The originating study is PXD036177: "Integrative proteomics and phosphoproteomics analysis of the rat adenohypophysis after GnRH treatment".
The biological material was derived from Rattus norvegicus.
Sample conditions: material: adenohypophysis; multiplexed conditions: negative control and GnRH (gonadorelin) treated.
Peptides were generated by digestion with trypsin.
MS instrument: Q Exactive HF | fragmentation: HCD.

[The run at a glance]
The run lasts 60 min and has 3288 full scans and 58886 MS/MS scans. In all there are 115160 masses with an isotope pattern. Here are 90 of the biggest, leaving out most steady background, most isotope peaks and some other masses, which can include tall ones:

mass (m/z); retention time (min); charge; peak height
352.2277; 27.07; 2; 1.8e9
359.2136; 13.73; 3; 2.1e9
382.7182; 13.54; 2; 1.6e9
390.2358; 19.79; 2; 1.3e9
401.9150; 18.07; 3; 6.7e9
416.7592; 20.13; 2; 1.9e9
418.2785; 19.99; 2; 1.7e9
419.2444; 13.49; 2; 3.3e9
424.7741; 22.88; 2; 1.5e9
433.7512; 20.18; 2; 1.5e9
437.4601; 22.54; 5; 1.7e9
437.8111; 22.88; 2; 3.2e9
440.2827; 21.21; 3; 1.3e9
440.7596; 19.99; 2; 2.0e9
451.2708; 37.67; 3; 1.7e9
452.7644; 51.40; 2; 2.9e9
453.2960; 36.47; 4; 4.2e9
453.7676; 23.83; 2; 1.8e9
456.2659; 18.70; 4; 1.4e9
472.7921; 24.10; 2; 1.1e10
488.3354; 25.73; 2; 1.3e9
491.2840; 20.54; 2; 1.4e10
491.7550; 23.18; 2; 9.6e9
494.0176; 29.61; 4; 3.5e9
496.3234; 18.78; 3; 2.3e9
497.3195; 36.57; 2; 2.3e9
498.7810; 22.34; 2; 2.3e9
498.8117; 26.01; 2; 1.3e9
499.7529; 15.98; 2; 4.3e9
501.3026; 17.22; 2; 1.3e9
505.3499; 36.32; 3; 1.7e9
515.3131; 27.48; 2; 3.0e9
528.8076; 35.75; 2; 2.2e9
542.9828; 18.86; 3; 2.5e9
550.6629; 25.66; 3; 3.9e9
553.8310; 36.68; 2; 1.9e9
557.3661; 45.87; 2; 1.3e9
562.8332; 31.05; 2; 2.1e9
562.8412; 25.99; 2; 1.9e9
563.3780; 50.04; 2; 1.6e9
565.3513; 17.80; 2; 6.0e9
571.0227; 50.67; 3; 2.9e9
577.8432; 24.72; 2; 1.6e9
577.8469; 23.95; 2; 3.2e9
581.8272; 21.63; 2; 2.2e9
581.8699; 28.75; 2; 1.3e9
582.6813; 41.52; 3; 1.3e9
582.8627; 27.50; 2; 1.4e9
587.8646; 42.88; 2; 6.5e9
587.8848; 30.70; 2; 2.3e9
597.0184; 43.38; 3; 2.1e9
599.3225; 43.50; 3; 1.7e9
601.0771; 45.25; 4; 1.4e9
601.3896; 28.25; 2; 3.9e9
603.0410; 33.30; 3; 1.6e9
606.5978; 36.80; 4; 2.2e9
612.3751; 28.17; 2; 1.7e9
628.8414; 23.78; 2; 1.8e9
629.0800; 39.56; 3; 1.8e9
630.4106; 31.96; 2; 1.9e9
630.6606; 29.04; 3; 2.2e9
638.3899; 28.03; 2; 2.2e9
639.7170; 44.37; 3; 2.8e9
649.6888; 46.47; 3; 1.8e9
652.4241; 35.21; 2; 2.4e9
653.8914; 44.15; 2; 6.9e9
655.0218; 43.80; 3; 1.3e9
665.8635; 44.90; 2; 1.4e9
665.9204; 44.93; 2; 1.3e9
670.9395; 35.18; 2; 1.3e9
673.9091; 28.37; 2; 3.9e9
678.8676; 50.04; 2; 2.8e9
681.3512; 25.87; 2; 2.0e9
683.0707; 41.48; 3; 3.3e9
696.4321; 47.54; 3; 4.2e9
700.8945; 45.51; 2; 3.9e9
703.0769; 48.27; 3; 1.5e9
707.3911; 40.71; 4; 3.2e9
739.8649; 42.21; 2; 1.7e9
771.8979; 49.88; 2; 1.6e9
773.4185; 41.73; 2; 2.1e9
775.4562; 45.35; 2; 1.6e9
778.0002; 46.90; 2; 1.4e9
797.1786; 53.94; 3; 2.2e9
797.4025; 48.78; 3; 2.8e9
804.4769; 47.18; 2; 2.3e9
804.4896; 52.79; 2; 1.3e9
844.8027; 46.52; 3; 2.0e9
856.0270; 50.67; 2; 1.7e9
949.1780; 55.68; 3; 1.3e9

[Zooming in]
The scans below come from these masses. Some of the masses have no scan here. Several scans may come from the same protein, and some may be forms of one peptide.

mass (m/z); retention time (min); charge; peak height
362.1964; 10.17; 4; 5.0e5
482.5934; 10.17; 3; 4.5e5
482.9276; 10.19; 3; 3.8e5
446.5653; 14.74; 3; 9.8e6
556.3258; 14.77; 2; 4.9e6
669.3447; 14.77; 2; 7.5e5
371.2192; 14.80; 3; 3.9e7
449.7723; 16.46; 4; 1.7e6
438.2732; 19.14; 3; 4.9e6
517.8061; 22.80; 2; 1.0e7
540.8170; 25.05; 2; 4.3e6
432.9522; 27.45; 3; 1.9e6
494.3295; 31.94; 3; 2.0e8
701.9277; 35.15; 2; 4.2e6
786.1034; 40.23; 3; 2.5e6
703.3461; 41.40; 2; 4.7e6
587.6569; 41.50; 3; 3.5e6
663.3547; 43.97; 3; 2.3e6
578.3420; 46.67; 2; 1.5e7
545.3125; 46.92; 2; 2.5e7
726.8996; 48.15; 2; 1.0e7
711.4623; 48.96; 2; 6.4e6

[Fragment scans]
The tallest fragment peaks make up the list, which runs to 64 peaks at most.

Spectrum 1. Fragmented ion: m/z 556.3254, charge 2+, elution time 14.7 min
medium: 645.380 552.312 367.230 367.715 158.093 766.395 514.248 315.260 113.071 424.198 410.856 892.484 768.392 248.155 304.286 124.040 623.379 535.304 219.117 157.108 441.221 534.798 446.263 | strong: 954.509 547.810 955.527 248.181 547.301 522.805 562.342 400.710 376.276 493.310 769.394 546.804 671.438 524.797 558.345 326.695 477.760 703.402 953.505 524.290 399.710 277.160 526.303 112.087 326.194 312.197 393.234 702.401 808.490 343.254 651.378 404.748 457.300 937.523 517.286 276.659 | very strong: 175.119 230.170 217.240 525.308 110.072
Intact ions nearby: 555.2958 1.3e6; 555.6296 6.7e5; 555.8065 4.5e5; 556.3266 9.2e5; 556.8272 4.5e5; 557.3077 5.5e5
Annotated peaks: 175.12 -> y1 | 441.22 -> y3 | 769.39 -> y6 | 343.25 -> b1 | 558.35 -> b3 | 808.49 -> b5 | 404.75 -> b5++ | 937.52 -> b6 | 157.11 -> y1-H2O | 158.09 -> y1-NH3 | 424.20 -> y3-NH3 | 315.26 -> a1 | 547.81 -> prec-NH3++ | 110.07 -> immonium H | 112.09 -> immonium R-NH3 | 230.17 -> cleaved tag
ID: (+229.16)-ISQIHER [90%]

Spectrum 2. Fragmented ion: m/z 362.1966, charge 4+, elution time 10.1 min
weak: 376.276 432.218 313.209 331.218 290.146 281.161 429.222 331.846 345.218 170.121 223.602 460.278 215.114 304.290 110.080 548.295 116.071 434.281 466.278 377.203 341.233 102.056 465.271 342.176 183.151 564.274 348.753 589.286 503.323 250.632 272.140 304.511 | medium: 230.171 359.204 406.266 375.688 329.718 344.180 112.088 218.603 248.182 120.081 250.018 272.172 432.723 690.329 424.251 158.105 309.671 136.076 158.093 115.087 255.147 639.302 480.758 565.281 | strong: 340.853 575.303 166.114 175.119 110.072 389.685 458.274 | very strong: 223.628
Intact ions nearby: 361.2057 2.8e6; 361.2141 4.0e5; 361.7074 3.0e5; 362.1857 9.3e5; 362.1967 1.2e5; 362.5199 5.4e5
Annotated peaks: 175.12 -> y1 | 272.17 -> y2 | 359.20 -> y3 | 458.27 -> y4 | 424.25 -> b2 | 281.16 -> b3++ | 309.67 -> b4++ | 389.69 -> b5++ | 158.09 -> y1-NH3 | 255.15 -> y2-NH3 | 342.18 -> y3-NH3 | 110.07 -> immonium H | 112.09 -> immonium R-NH3 | 230.17 -> cleaved tag
ID: (+229.16)-GHHGC(+57.02)PLVSPR [99%]

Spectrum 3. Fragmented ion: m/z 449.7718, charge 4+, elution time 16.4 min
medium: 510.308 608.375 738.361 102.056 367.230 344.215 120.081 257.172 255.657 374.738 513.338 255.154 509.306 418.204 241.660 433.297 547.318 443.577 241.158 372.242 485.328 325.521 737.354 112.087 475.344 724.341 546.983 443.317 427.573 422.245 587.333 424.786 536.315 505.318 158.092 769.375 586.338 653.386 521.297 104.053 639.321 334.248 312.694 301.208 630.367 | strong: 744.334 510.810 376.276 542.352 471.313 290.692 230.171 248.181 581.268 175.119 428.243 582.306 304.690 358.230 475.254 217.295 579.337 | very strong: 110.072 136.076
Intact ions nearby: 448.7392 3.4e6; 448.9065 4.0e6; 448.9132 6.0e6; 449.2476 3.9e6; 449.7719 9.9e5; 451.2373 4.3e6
Annotated peaks: 376.28 -> y1 | 424.79 -> y3++ | 510.81 -> y5++ | 579.34 -> y6++ | 485.33 -> b3 | 542.35 -> b4 | 653.39 -> b9++ | 110.07 -> immonium H | 230.17 -> cleaved tag
ID: (+229.16)-VVGGPHGDK(+229.16)DK(+229.16) [99%]

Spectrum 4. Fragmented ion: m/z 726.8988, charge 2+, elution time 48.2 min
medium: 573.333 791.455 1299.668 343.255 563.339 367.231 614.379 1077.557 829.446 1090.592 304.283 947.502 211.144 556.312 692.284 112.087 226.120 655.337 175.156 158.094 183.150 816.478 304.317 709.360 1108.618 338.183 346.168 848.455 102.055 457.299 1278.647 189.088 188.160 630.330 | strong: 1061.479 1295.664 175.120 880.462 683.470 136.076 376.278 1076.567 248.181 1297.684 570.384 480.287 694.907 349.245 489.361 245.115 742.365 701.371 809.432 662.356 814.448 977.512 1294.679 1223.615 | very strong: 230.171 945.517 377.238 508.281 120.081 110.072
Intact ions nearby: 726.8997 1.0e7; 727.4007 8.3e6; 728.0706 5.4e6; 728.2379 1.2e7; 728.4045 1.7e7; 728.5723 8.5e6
Annotated peaks: no assignments
ID: no confident match

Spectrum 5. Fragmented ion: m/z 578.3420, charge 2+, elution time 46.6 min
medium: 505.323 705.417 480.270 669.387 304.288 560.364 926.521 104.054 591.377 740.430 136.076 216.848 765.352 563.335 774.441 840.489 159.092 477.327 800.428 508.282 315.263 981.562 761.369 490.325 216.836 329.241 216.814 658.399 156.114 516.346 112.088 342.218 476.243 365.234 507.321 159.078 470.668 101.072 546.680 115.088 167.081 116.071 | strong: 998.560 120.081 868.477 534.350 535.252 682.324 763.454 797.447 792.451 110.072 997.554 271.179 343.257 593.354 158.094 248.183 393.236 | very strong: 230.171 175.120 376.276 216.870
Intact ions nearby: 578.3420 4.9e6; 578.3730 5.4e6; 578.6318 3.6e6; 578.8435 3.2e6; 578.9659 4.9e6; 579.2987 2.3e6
Annotated peaks: 175.12 -> y1 | 563.34 -> y5 | 763.45 -> y7 | 393.24 -> b1 | 480.27 -> b2 | 593.35 -> b3 | 740.43 -> b4 | 797.45 -> b5 | 868.48 -> b6 | 981.56 -> b7 | 158.09 -> y1-NH3 | 271.18 -> y2-NH3 | 342.22 -> y3-NH3 | 840.49 -> a6 | 112.09 -> immonium R-NH3 | 120.08 -> immonium F | 136.08 -> immonium Y | 230.17 -> cleaved tag
ID: (+229.16)-YSLFGALR [99%]
Further peaks fit a co-eluting peptide: (+229.16)-IFTNSLM(+15.99)FGTSDR/3 at m/z 578.63, with 490.33 -> b2 | 535.25 -> y5 | 591.38 -> b3 | 682.32 -> y6 | 705.42 -> b4 | 792.45 -> b5

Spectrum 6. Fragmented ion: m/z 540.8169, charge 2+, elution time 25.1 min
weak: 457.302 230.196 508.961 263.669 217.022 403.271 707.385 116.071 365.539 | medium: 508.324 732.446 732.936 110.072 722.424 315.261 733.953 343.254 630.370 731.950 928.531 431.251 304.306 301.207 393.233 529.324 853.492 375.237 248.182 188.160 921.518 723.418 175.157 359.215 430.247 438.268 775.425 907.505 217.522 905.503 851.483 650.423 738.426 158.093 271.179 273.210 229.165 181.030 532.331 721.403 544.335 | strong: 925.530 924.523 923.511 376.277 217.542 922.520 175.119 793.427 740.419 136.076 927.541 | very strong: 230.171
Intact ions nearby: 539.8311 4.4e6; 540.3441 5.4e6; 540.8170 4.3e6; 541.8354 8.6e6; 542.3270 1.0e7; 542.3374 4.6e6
Annotated peaks: 175.12 -> y1 | 722.42 -> y6 | 359.22 -> b1 | 430.25 -> b2 | 529.32 -> b3 | 630.37 -> b4 | 793.43 -> b5 | 158.09 -> y1-NH3 | 271.18 -> y2-NH3 | 775.43 -> b5-H2O | 136.08 -> immonium Y | 230.17 -> cleaved tag
ID: (+229.16)-EAVTYIR [98%]

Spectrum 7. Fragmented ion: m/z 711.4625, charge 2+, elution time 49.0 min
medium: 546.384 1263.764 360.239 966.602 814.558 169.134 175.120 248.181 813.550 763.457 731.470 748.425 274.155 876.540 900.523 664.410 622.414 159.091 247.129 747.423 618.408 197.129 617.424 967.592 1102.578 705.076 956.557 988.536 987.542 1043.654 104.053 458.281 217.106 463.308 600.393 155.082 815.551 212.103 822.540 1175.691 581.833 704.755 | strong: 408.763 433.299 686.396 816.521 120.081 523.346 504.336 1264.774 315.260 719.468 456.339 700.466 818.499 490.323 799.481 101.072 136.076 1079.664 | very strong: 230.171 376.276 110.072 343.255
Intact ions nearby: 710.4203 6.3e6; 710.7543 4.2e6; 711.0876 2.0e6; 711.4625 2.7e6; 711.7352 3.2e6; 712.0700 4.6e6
Annotated peaks: 376.28 -> y1 | 433.30 -> y2 | 546.38 -> y3 | 1079.66 -> y8 | 343.26 -> b1 | 456.34 -> b2 | 600.39 -> b4 | 763.46 -> b5 | 876.54 -> b6 | 315.26 -> a1 | 136.08 -> immonium Y | 230.17 -> cleaved tag
ID: (+229.16)-LLGSYILGK(+229.16) [99%]

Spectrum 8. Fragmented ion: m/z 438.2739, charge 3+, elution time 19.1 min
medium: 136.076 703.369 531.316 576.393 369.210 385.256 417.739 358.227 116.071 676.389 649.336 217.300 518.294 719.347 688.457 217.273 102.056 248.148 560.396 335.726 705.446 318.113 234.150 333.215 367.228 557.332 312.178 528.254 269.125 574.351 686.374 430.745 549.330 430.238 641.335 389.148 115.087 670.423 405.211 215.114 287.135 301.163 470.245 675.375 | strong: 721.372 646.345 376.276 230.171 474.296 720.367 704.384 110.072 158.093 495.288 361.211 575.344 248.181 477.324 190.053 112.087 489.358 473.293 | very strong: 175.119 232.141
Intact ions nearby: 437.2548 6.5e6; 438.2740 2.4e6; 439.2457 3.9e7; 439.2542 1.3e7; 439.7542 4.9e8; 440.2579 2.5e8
Annotated peaks: 376.28 -> y1 | 477.32 -> y2 | 576.39 -> y3 | 358.23 -> b1 | 495.29 -> b2 | 248.15 -> b2++ | 369.21 -> b4++ | 102.06 -> immonium E | 110.07 -> immonium H | 230.17 -> cleaved tag
ID: (+229.16)-QHLEVTK(+229.16) [98%]

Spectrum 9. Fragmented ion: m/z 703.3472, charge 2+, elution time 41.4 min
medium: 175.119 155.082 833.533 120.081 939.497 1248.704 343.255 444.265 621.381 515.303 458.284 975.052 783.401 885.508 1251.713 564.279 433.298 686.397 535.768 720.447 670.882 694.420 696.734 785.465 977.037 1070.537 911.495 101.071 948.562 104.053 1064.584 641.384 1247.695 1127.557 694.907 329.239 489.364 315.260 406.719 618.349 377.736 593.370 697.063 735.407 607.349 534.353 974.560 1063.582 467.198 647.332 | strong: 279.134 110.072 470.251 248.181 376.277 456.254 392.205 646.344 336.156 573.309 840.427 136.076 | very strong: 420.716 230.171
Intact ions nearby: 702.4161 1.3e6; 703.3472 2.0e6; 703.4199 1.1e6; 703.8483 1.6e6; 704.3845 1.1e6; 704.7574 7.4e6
Annotated peaks: 279.13 -> y2 | 336.16 -> y3 | 467.20 -> y4 | 329.24 -> b1 | 444.27 -> b2 | 515.30 -> b3 | 646.34 -> b4 | 783.40 -> b5 | 392.21 -> b5++ | 840.43 -> b6 | 420.72 -> b6++ | 939.50 -> b7 | 470.25 -> b7++ | 1070.54 -> b8 | 535.77 -> b8++ | 1127.56 -> b9 | 564.28 -> b9++ | 618.35 -> a4 | 911.50 -> a7 | 155.08 -> GP internal | 104.05 -> immonium M | 110.07 -> immonium H | 136.08 -> immonium Y | 230.17 -> cleaved tag
ID: (+229.16)-VDAMHGVMGPY [99%]

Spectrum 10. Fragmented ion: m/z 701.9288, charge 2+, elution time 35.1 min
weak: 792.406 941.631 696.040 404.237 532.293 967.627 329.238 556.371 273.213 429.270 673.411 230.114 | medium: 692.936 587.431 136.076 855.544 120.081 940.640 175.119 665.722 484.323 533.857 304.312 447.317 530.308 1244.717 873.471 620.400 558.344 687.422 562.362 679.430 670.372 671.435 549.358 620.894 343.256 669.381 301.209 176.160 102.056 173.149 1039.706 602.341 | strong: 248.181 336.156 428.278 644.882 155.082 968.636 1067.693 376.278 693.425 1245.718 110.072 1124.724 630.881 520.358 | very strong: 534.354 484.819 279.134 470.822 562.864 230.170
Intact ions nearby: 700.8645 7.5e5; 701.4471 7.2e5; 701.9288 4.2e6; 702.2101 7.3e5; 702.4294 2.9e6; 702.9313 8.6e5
Annotated peaks: 279.13 -> y2 | 336.16 -> y3 | 587.43 -> b1 | 855.54 -> b4 | 428.28 -> b4++ | 968.64 -> b5 | 484.82 -> b5++ | 1067.69 -> b6 | 534.35 -> b6++ | 1124.72 -> b7 | 562.86 -> b7++ | 940.64 -> a5 | 1039.71 -> a6 | 155.08 -> GP internal | 136.08 -> immonium Y | 230.17 -> cleaved tag
ID: (+229.16)-K(+229.16)GPNIVGPY [90%]

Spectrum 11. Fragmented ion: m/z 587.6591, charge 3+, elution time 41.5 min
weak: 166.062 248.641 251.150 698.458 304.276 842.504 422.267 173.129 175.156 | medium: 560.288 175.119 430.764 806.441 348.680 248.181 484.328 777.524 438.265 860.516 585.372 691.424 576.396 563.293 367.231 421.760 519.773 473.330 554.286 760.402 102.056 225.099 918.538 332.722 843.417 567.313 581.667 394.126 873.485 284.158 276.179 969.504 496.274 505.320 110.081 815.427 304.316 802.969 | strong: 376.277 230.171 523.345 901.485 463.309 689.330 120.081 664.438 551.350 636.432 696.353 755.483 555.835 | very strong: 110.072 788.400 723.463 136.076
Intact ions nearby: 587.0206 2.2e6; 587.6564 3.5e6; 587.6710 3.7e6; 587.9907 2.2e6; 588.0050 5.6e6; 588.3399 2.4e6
Annotated peaks: 175.12 -> y1 | 484.33 -> y4 | 585.37 -> y5 | 698.46 -> y6 | 755.48 -> y7 | 918.54 -> y8 | 367.23 -> b1 | 496.27 -> b2 | 248.64 -> b2++ | 567.31 -> b3 | 284.16 -> b3++ | 696.35 -> b4 | 348.68 -> b4++ | 843.42 -> b5 | 815.43 -> a5 | 102.06 -> immonium E | 110.07 -> immonium H | 120.08 -> immonium F | 136.08 -> immonium Y | 230.17 -> cleaved tag
ID: (+229.16)-HEAEFYGITPLVR [99%]

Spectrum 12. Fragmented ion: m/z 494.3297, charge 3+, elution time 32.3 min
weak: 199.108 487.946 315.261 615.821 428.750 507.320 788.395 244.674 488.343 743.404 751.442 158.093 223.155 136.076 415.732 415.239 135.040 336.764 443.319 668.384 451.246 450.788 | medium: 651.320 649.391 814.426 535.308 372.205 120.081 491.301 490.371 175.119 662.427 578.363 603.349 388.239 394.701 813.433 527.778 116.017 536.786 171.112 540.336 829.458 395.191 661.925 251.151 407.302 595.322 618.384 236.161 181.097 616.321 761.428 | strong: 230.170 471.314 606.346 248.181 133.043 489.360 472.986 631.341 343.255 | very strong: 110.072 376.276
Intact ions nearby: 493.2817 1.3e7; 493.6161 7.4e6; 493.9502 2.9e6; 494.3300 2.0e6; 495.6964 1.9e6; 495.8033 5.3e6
Annotated peaks: no assignments
ID: unknown

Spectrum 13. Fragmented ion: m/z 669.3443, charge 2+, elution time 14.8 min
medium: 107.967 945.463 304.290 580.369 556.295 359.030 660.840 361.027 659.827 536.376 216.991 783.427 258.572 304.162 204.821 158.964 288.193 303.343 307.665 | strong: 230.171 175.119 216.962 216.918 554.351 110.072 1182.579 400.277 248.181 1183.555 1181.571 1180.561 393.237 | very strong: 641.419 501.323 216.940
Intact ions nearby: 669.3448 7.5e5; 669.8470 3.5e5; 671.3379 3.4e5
Annotated peaks: 175.12 -> y1 | 304.16 -> y2 | 945.46 -> y7 | 393.24 -> b1 | 556.30 -> b2 | 783.43 -> b4 | 660.84 -> prec-NH3++ | 110.07 -> immonium H | 230.17 -> cleaved tag
ID: (+229.16)-YYINHNER [98%]

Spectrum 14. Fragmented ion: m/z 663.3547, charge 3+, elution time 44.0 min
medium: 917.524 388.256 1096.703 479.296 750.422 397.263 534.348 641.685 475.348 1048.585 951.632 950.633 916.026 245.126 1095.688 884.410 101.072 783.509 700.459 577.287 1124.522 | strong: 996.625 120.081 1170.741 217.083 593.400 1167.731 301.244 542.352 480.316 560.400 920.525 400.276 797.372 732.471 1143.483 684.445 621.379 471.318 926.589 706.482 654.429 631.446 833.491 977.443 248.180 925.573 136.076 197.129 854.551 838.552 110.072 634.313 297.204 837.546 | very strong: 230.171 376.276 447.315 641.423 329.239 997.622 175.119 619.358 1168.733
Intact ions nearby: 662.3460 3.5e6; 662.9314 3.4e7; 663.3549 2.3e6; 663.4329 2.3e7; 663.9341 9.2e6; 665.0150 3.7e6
Annotated peaks: 376.28 -> y1 | 447.32 -> y2 | 560.40 -> y3 | 631.45 -> y4 | 732.47 -> y5 | 577.29 -> b3 | 634.31 -> b4 | 797.37 -> b5 | 884.41 -> b6 | 1143.48 -> b9 | 136.08 -> immonium Y | 230.17 -> cleaved tag
ID: (+229.16)-MTDGYSGSDLTALAK(+229.16) [99%]
Further peaks fit a co-eluting peptide: (+229.16)-IHLISM(+15.99)QSTIPYALR/3 at m/z 663.38, with 175.12 -> y1 | 480.32 -> b2 | 593.40 -> b3 | 619.36 -> y5 | 706.48 -> b4 | 833.49 -> y7 | 920.53 -> y8 | 1048.59 -> y9

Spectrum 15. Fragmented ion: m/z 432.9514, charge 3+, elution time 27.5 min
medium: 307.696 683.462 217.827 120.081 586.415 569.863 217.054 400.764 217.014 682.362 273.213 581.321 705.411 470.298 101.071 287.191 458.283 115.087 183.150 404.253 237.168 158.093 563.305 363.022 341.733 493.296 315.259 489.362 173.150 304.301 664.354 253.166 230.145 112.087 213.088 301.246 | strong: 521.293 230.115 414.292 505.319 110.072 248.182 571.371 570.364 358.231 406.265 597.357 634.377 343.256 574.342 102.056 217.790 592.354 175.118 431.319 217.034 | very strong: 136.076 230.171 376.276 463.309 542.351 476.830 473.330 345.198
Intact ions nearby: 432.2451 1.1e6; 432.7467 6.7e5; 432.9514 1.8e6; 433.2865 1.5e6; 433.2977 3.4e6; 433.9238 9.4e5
Annotated peaks: 376.28 -> y1 | 473.33 -> y2 | 237.17 -> y2++ | 586.42 -> y3 | 683.46 -> y4 | 476.83 -> y6++ | 345.20 -> b1 | 458.28 -> b2 | 307.70 -> b3++ | 597.36 -> b3-NH3 | 404.25 -> b5-NH3++ | 112.09 -> immonium R-NH3 | 230.17 -> cleaved tag
ID: (+229.16)-DLRPLPK(+229.16) [99%]

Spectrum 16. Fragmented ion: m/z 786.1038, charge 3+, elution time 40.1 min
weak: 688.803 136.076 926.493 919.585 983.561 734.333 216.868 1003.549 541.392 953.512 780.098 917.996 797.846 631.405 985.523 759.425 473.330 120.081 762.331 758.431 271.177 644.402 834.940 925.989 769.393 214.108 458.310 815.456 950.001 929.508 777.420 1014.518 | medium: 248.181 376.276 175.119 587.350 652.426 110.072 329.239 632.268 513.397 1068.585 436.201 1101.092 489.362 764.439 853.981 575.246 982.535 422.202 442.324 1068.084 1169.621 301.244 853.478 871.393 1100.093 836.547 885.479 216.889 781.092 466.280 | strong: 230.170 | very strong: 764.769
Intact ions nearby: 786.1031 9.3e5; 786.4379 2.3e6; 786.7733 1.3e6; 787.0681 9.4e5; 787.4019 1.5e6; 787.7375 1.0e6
Annotated peaks: 175.12 -> y1 | 458.31 -> y4 | 587.35 -> y5 | 815.46 -> y7 | 1169.62 -> y10 | 834.94 -> y15++ | 329.24 -> b1 | 442.32 -> b2 | 541.39 -> b3 | 885.48 -> b14++ | 950.00 -> b15++ | 985.52 -> b16++ | 271.18 -> y2-NH3 | 926.49 -> y8-H2O | 301.24 -> a1 | 513.40 -> a3 | 764.77 -> prec-CH4SO+++ | 780.10 -> prec-H2O+++ | 230.17 -> cleaved tag
ID: (+229.16)-VLVM(+15.99)GATNRPQELDEAVLR [99%]

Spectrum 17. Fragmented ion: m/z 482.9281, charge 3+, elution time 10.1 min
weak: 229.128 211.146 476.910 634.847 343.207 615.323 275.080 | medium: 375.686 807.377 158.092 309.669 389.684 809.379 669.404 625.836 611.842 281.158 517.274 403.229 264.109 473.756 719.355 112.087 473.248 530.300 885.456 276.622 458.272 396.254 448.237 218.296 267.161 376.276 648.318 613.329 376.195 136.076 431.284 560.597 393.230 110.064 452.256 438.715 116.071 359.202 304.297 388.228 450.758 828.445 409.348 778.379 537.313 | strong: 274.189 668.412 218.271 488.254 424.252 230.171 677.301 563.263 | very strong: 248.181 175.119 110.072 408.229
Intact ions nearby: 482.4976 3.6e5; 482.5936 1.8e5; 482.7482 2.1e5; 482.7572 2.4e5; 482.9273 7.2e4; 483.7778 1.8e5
Annotated peaks: 175.12 -> y1 | 359.20 -> y3 | 458.27 -> y4 | 668.41 -> y6 | 828.45 -> y7 | 885.46 -> y8 | 424.25 -> b2 | 281.16 -> b3++ | 309.67 -> b4++ | 389.68 -> b5++ | 158.09 -> y1-NH3 | 396.25 -> a2 | 476.91 -> prec-NH3+++ | 110.07 -> immonium H | 112.09 -> immonium R-NH3 | 230.17 -> cleaved tag
ID: (+229.16)-GHHGC(+57.02)PLVSPR at M+1 [99%]

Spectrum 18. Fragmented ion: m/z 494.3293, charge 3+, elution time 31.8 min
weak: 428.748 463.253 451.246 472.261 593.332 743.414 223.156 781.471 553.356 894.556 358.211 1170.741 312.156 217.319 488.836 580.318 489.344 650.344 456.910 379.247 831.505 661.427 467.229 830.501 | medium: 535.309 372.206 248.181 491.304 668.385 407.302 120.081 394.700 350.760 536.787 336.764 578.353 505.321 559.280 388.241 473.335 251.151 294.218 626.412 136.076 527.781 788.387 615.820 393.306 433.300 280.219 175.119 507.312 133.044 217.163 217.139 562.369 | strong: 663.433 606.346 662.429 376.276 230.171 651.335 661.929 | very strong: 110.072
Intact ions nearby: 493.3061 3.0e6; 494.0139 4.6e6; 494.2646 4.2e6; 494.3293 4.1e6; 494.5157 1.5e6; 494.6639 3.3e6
Annotated peaks: 175.12 -> y1 | 668.39 -> y5 | 781.47 -> y6 | 894.56 -> y7 | 294.22 -> b1++ | 350.76 -> b2++ | 407.30 -> b3++ | 230.17 -> cleaved tag
ID: (+229.16)-K(+229.16)LLPIPWR [25%]
Further peaks fit a co-eluting peptide: (+229.16)-GTFAHLSELHC(+57.02)DK(+229.16)/4 at m/z 494.01, with 376.28 -> y1 | 388.24 -> b2 | 491.30 -> y2 | 535.31 -> b3 | 606.35 -> b4 | 651.34 -> y3 | 788.39 -> y4

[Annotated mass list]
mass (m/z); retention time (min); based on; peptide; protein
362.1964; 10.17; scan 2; (+229.16)-GHHGC(+57.02)PLVSPR; Abhd15
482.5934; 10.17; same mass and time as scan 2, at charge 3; (+229.16)-GHHGC(+57.02)PLVSPR; Abhd15
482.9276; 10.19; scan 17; (+229.16)-GHHGC(+57.02)PLVSPR at M+1; Abhd15
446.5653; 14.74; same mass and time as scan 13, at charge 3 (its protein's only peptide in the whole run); (+229.16)-YYINHNER; Plekha5 (rests on one peptide)
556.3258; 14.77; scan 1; (+229.16)-ISQIHER; Pgm5
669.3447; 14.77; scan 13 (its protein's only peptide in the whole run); (+229.16)-YYINHNER; Plekha5 (rests on one peptide)
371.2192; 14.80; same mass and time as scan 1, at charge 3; (+229.16)-ISQIHER; Pgm5
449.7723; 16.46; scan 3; (+229.16)-VVGGPHGDK(+229.16)DK(+229.16); Kctd3
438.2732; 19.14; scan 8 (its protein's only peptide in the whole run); (+229.16)-QHLEVTK(+229.16); Rufy2 (rests on one peptide)
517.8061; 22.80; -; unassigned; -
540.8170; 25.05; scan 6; (+229.16)-EAVTYIR; Abhd15
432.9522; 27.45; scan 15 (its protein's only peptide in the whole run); (+229.16)-DLRPLPK(+229.16); Ifit2 (rests on one peptide)
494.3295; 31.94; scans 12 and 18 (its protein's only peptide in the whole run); (+229.16)-K(+229.16)LLPIPWR (only a guess); Bcat2, if the peptide is right (rests on one peptide)
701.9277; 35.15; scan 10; (+229.16)-K(+229.16)GPNIVGPY; Mt-nd1
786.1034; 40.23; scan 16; (+229.16)-VLVM(+15.99)GATNRPQELDEAVLR; Spast
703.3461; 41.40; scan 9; (+229.16)-VDAMHGVMGPY; Pgm5
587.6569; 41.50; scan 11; (+229.16)-HEAEFYGITPLVR; Kctd3
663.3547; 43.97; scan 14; (+229.16)-MTDGYSGSDLTALAK(+229.16); Spast
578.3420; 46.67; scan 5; (+229.16)-YSLFGALR; Mt-nd1
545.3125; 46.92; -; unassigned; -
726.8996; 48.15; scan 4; unassigned; -
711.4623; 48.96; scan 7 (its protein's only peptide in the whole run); (+229.16)-LLGSYILGK(+229.16); Nt5dc1 (rests on one peptide)

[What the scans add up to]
- Scans 1 and 9: 2 peptides of Phosphoglucomutase-like protein 5 (Pgm5, D3ZVR9). These scans cover residues 227-237 and 551-557 of its 567 residues.
- Scans 2, 6 and 17: 2 peptides of Abhydrolase domain containing 15 (Abhd15, A0ABK0LZK2). These scans cover residues 186-196 and 208-214 of its 485 residues.
- Scans 3 and 11: 2 peptides of Potassium channel tetramerization domain containing 3 (Kctd3, D3ZNX0). These scans cover residues 95-107 and 239-249 of its 816 residues.
- Scans 5 and 10: 2 peptides of NADH-ubiquinone oxidoreductase chain 1 (Mt-nd1, P03889). These scans cover residues 35-43 and 127-134 of its 318 residues.
- Scans 14 and 16: 2 peptides of Spastin (Spast, B2RYN7). These scans cover residues 445-463 and 505-519 of its 581 residues.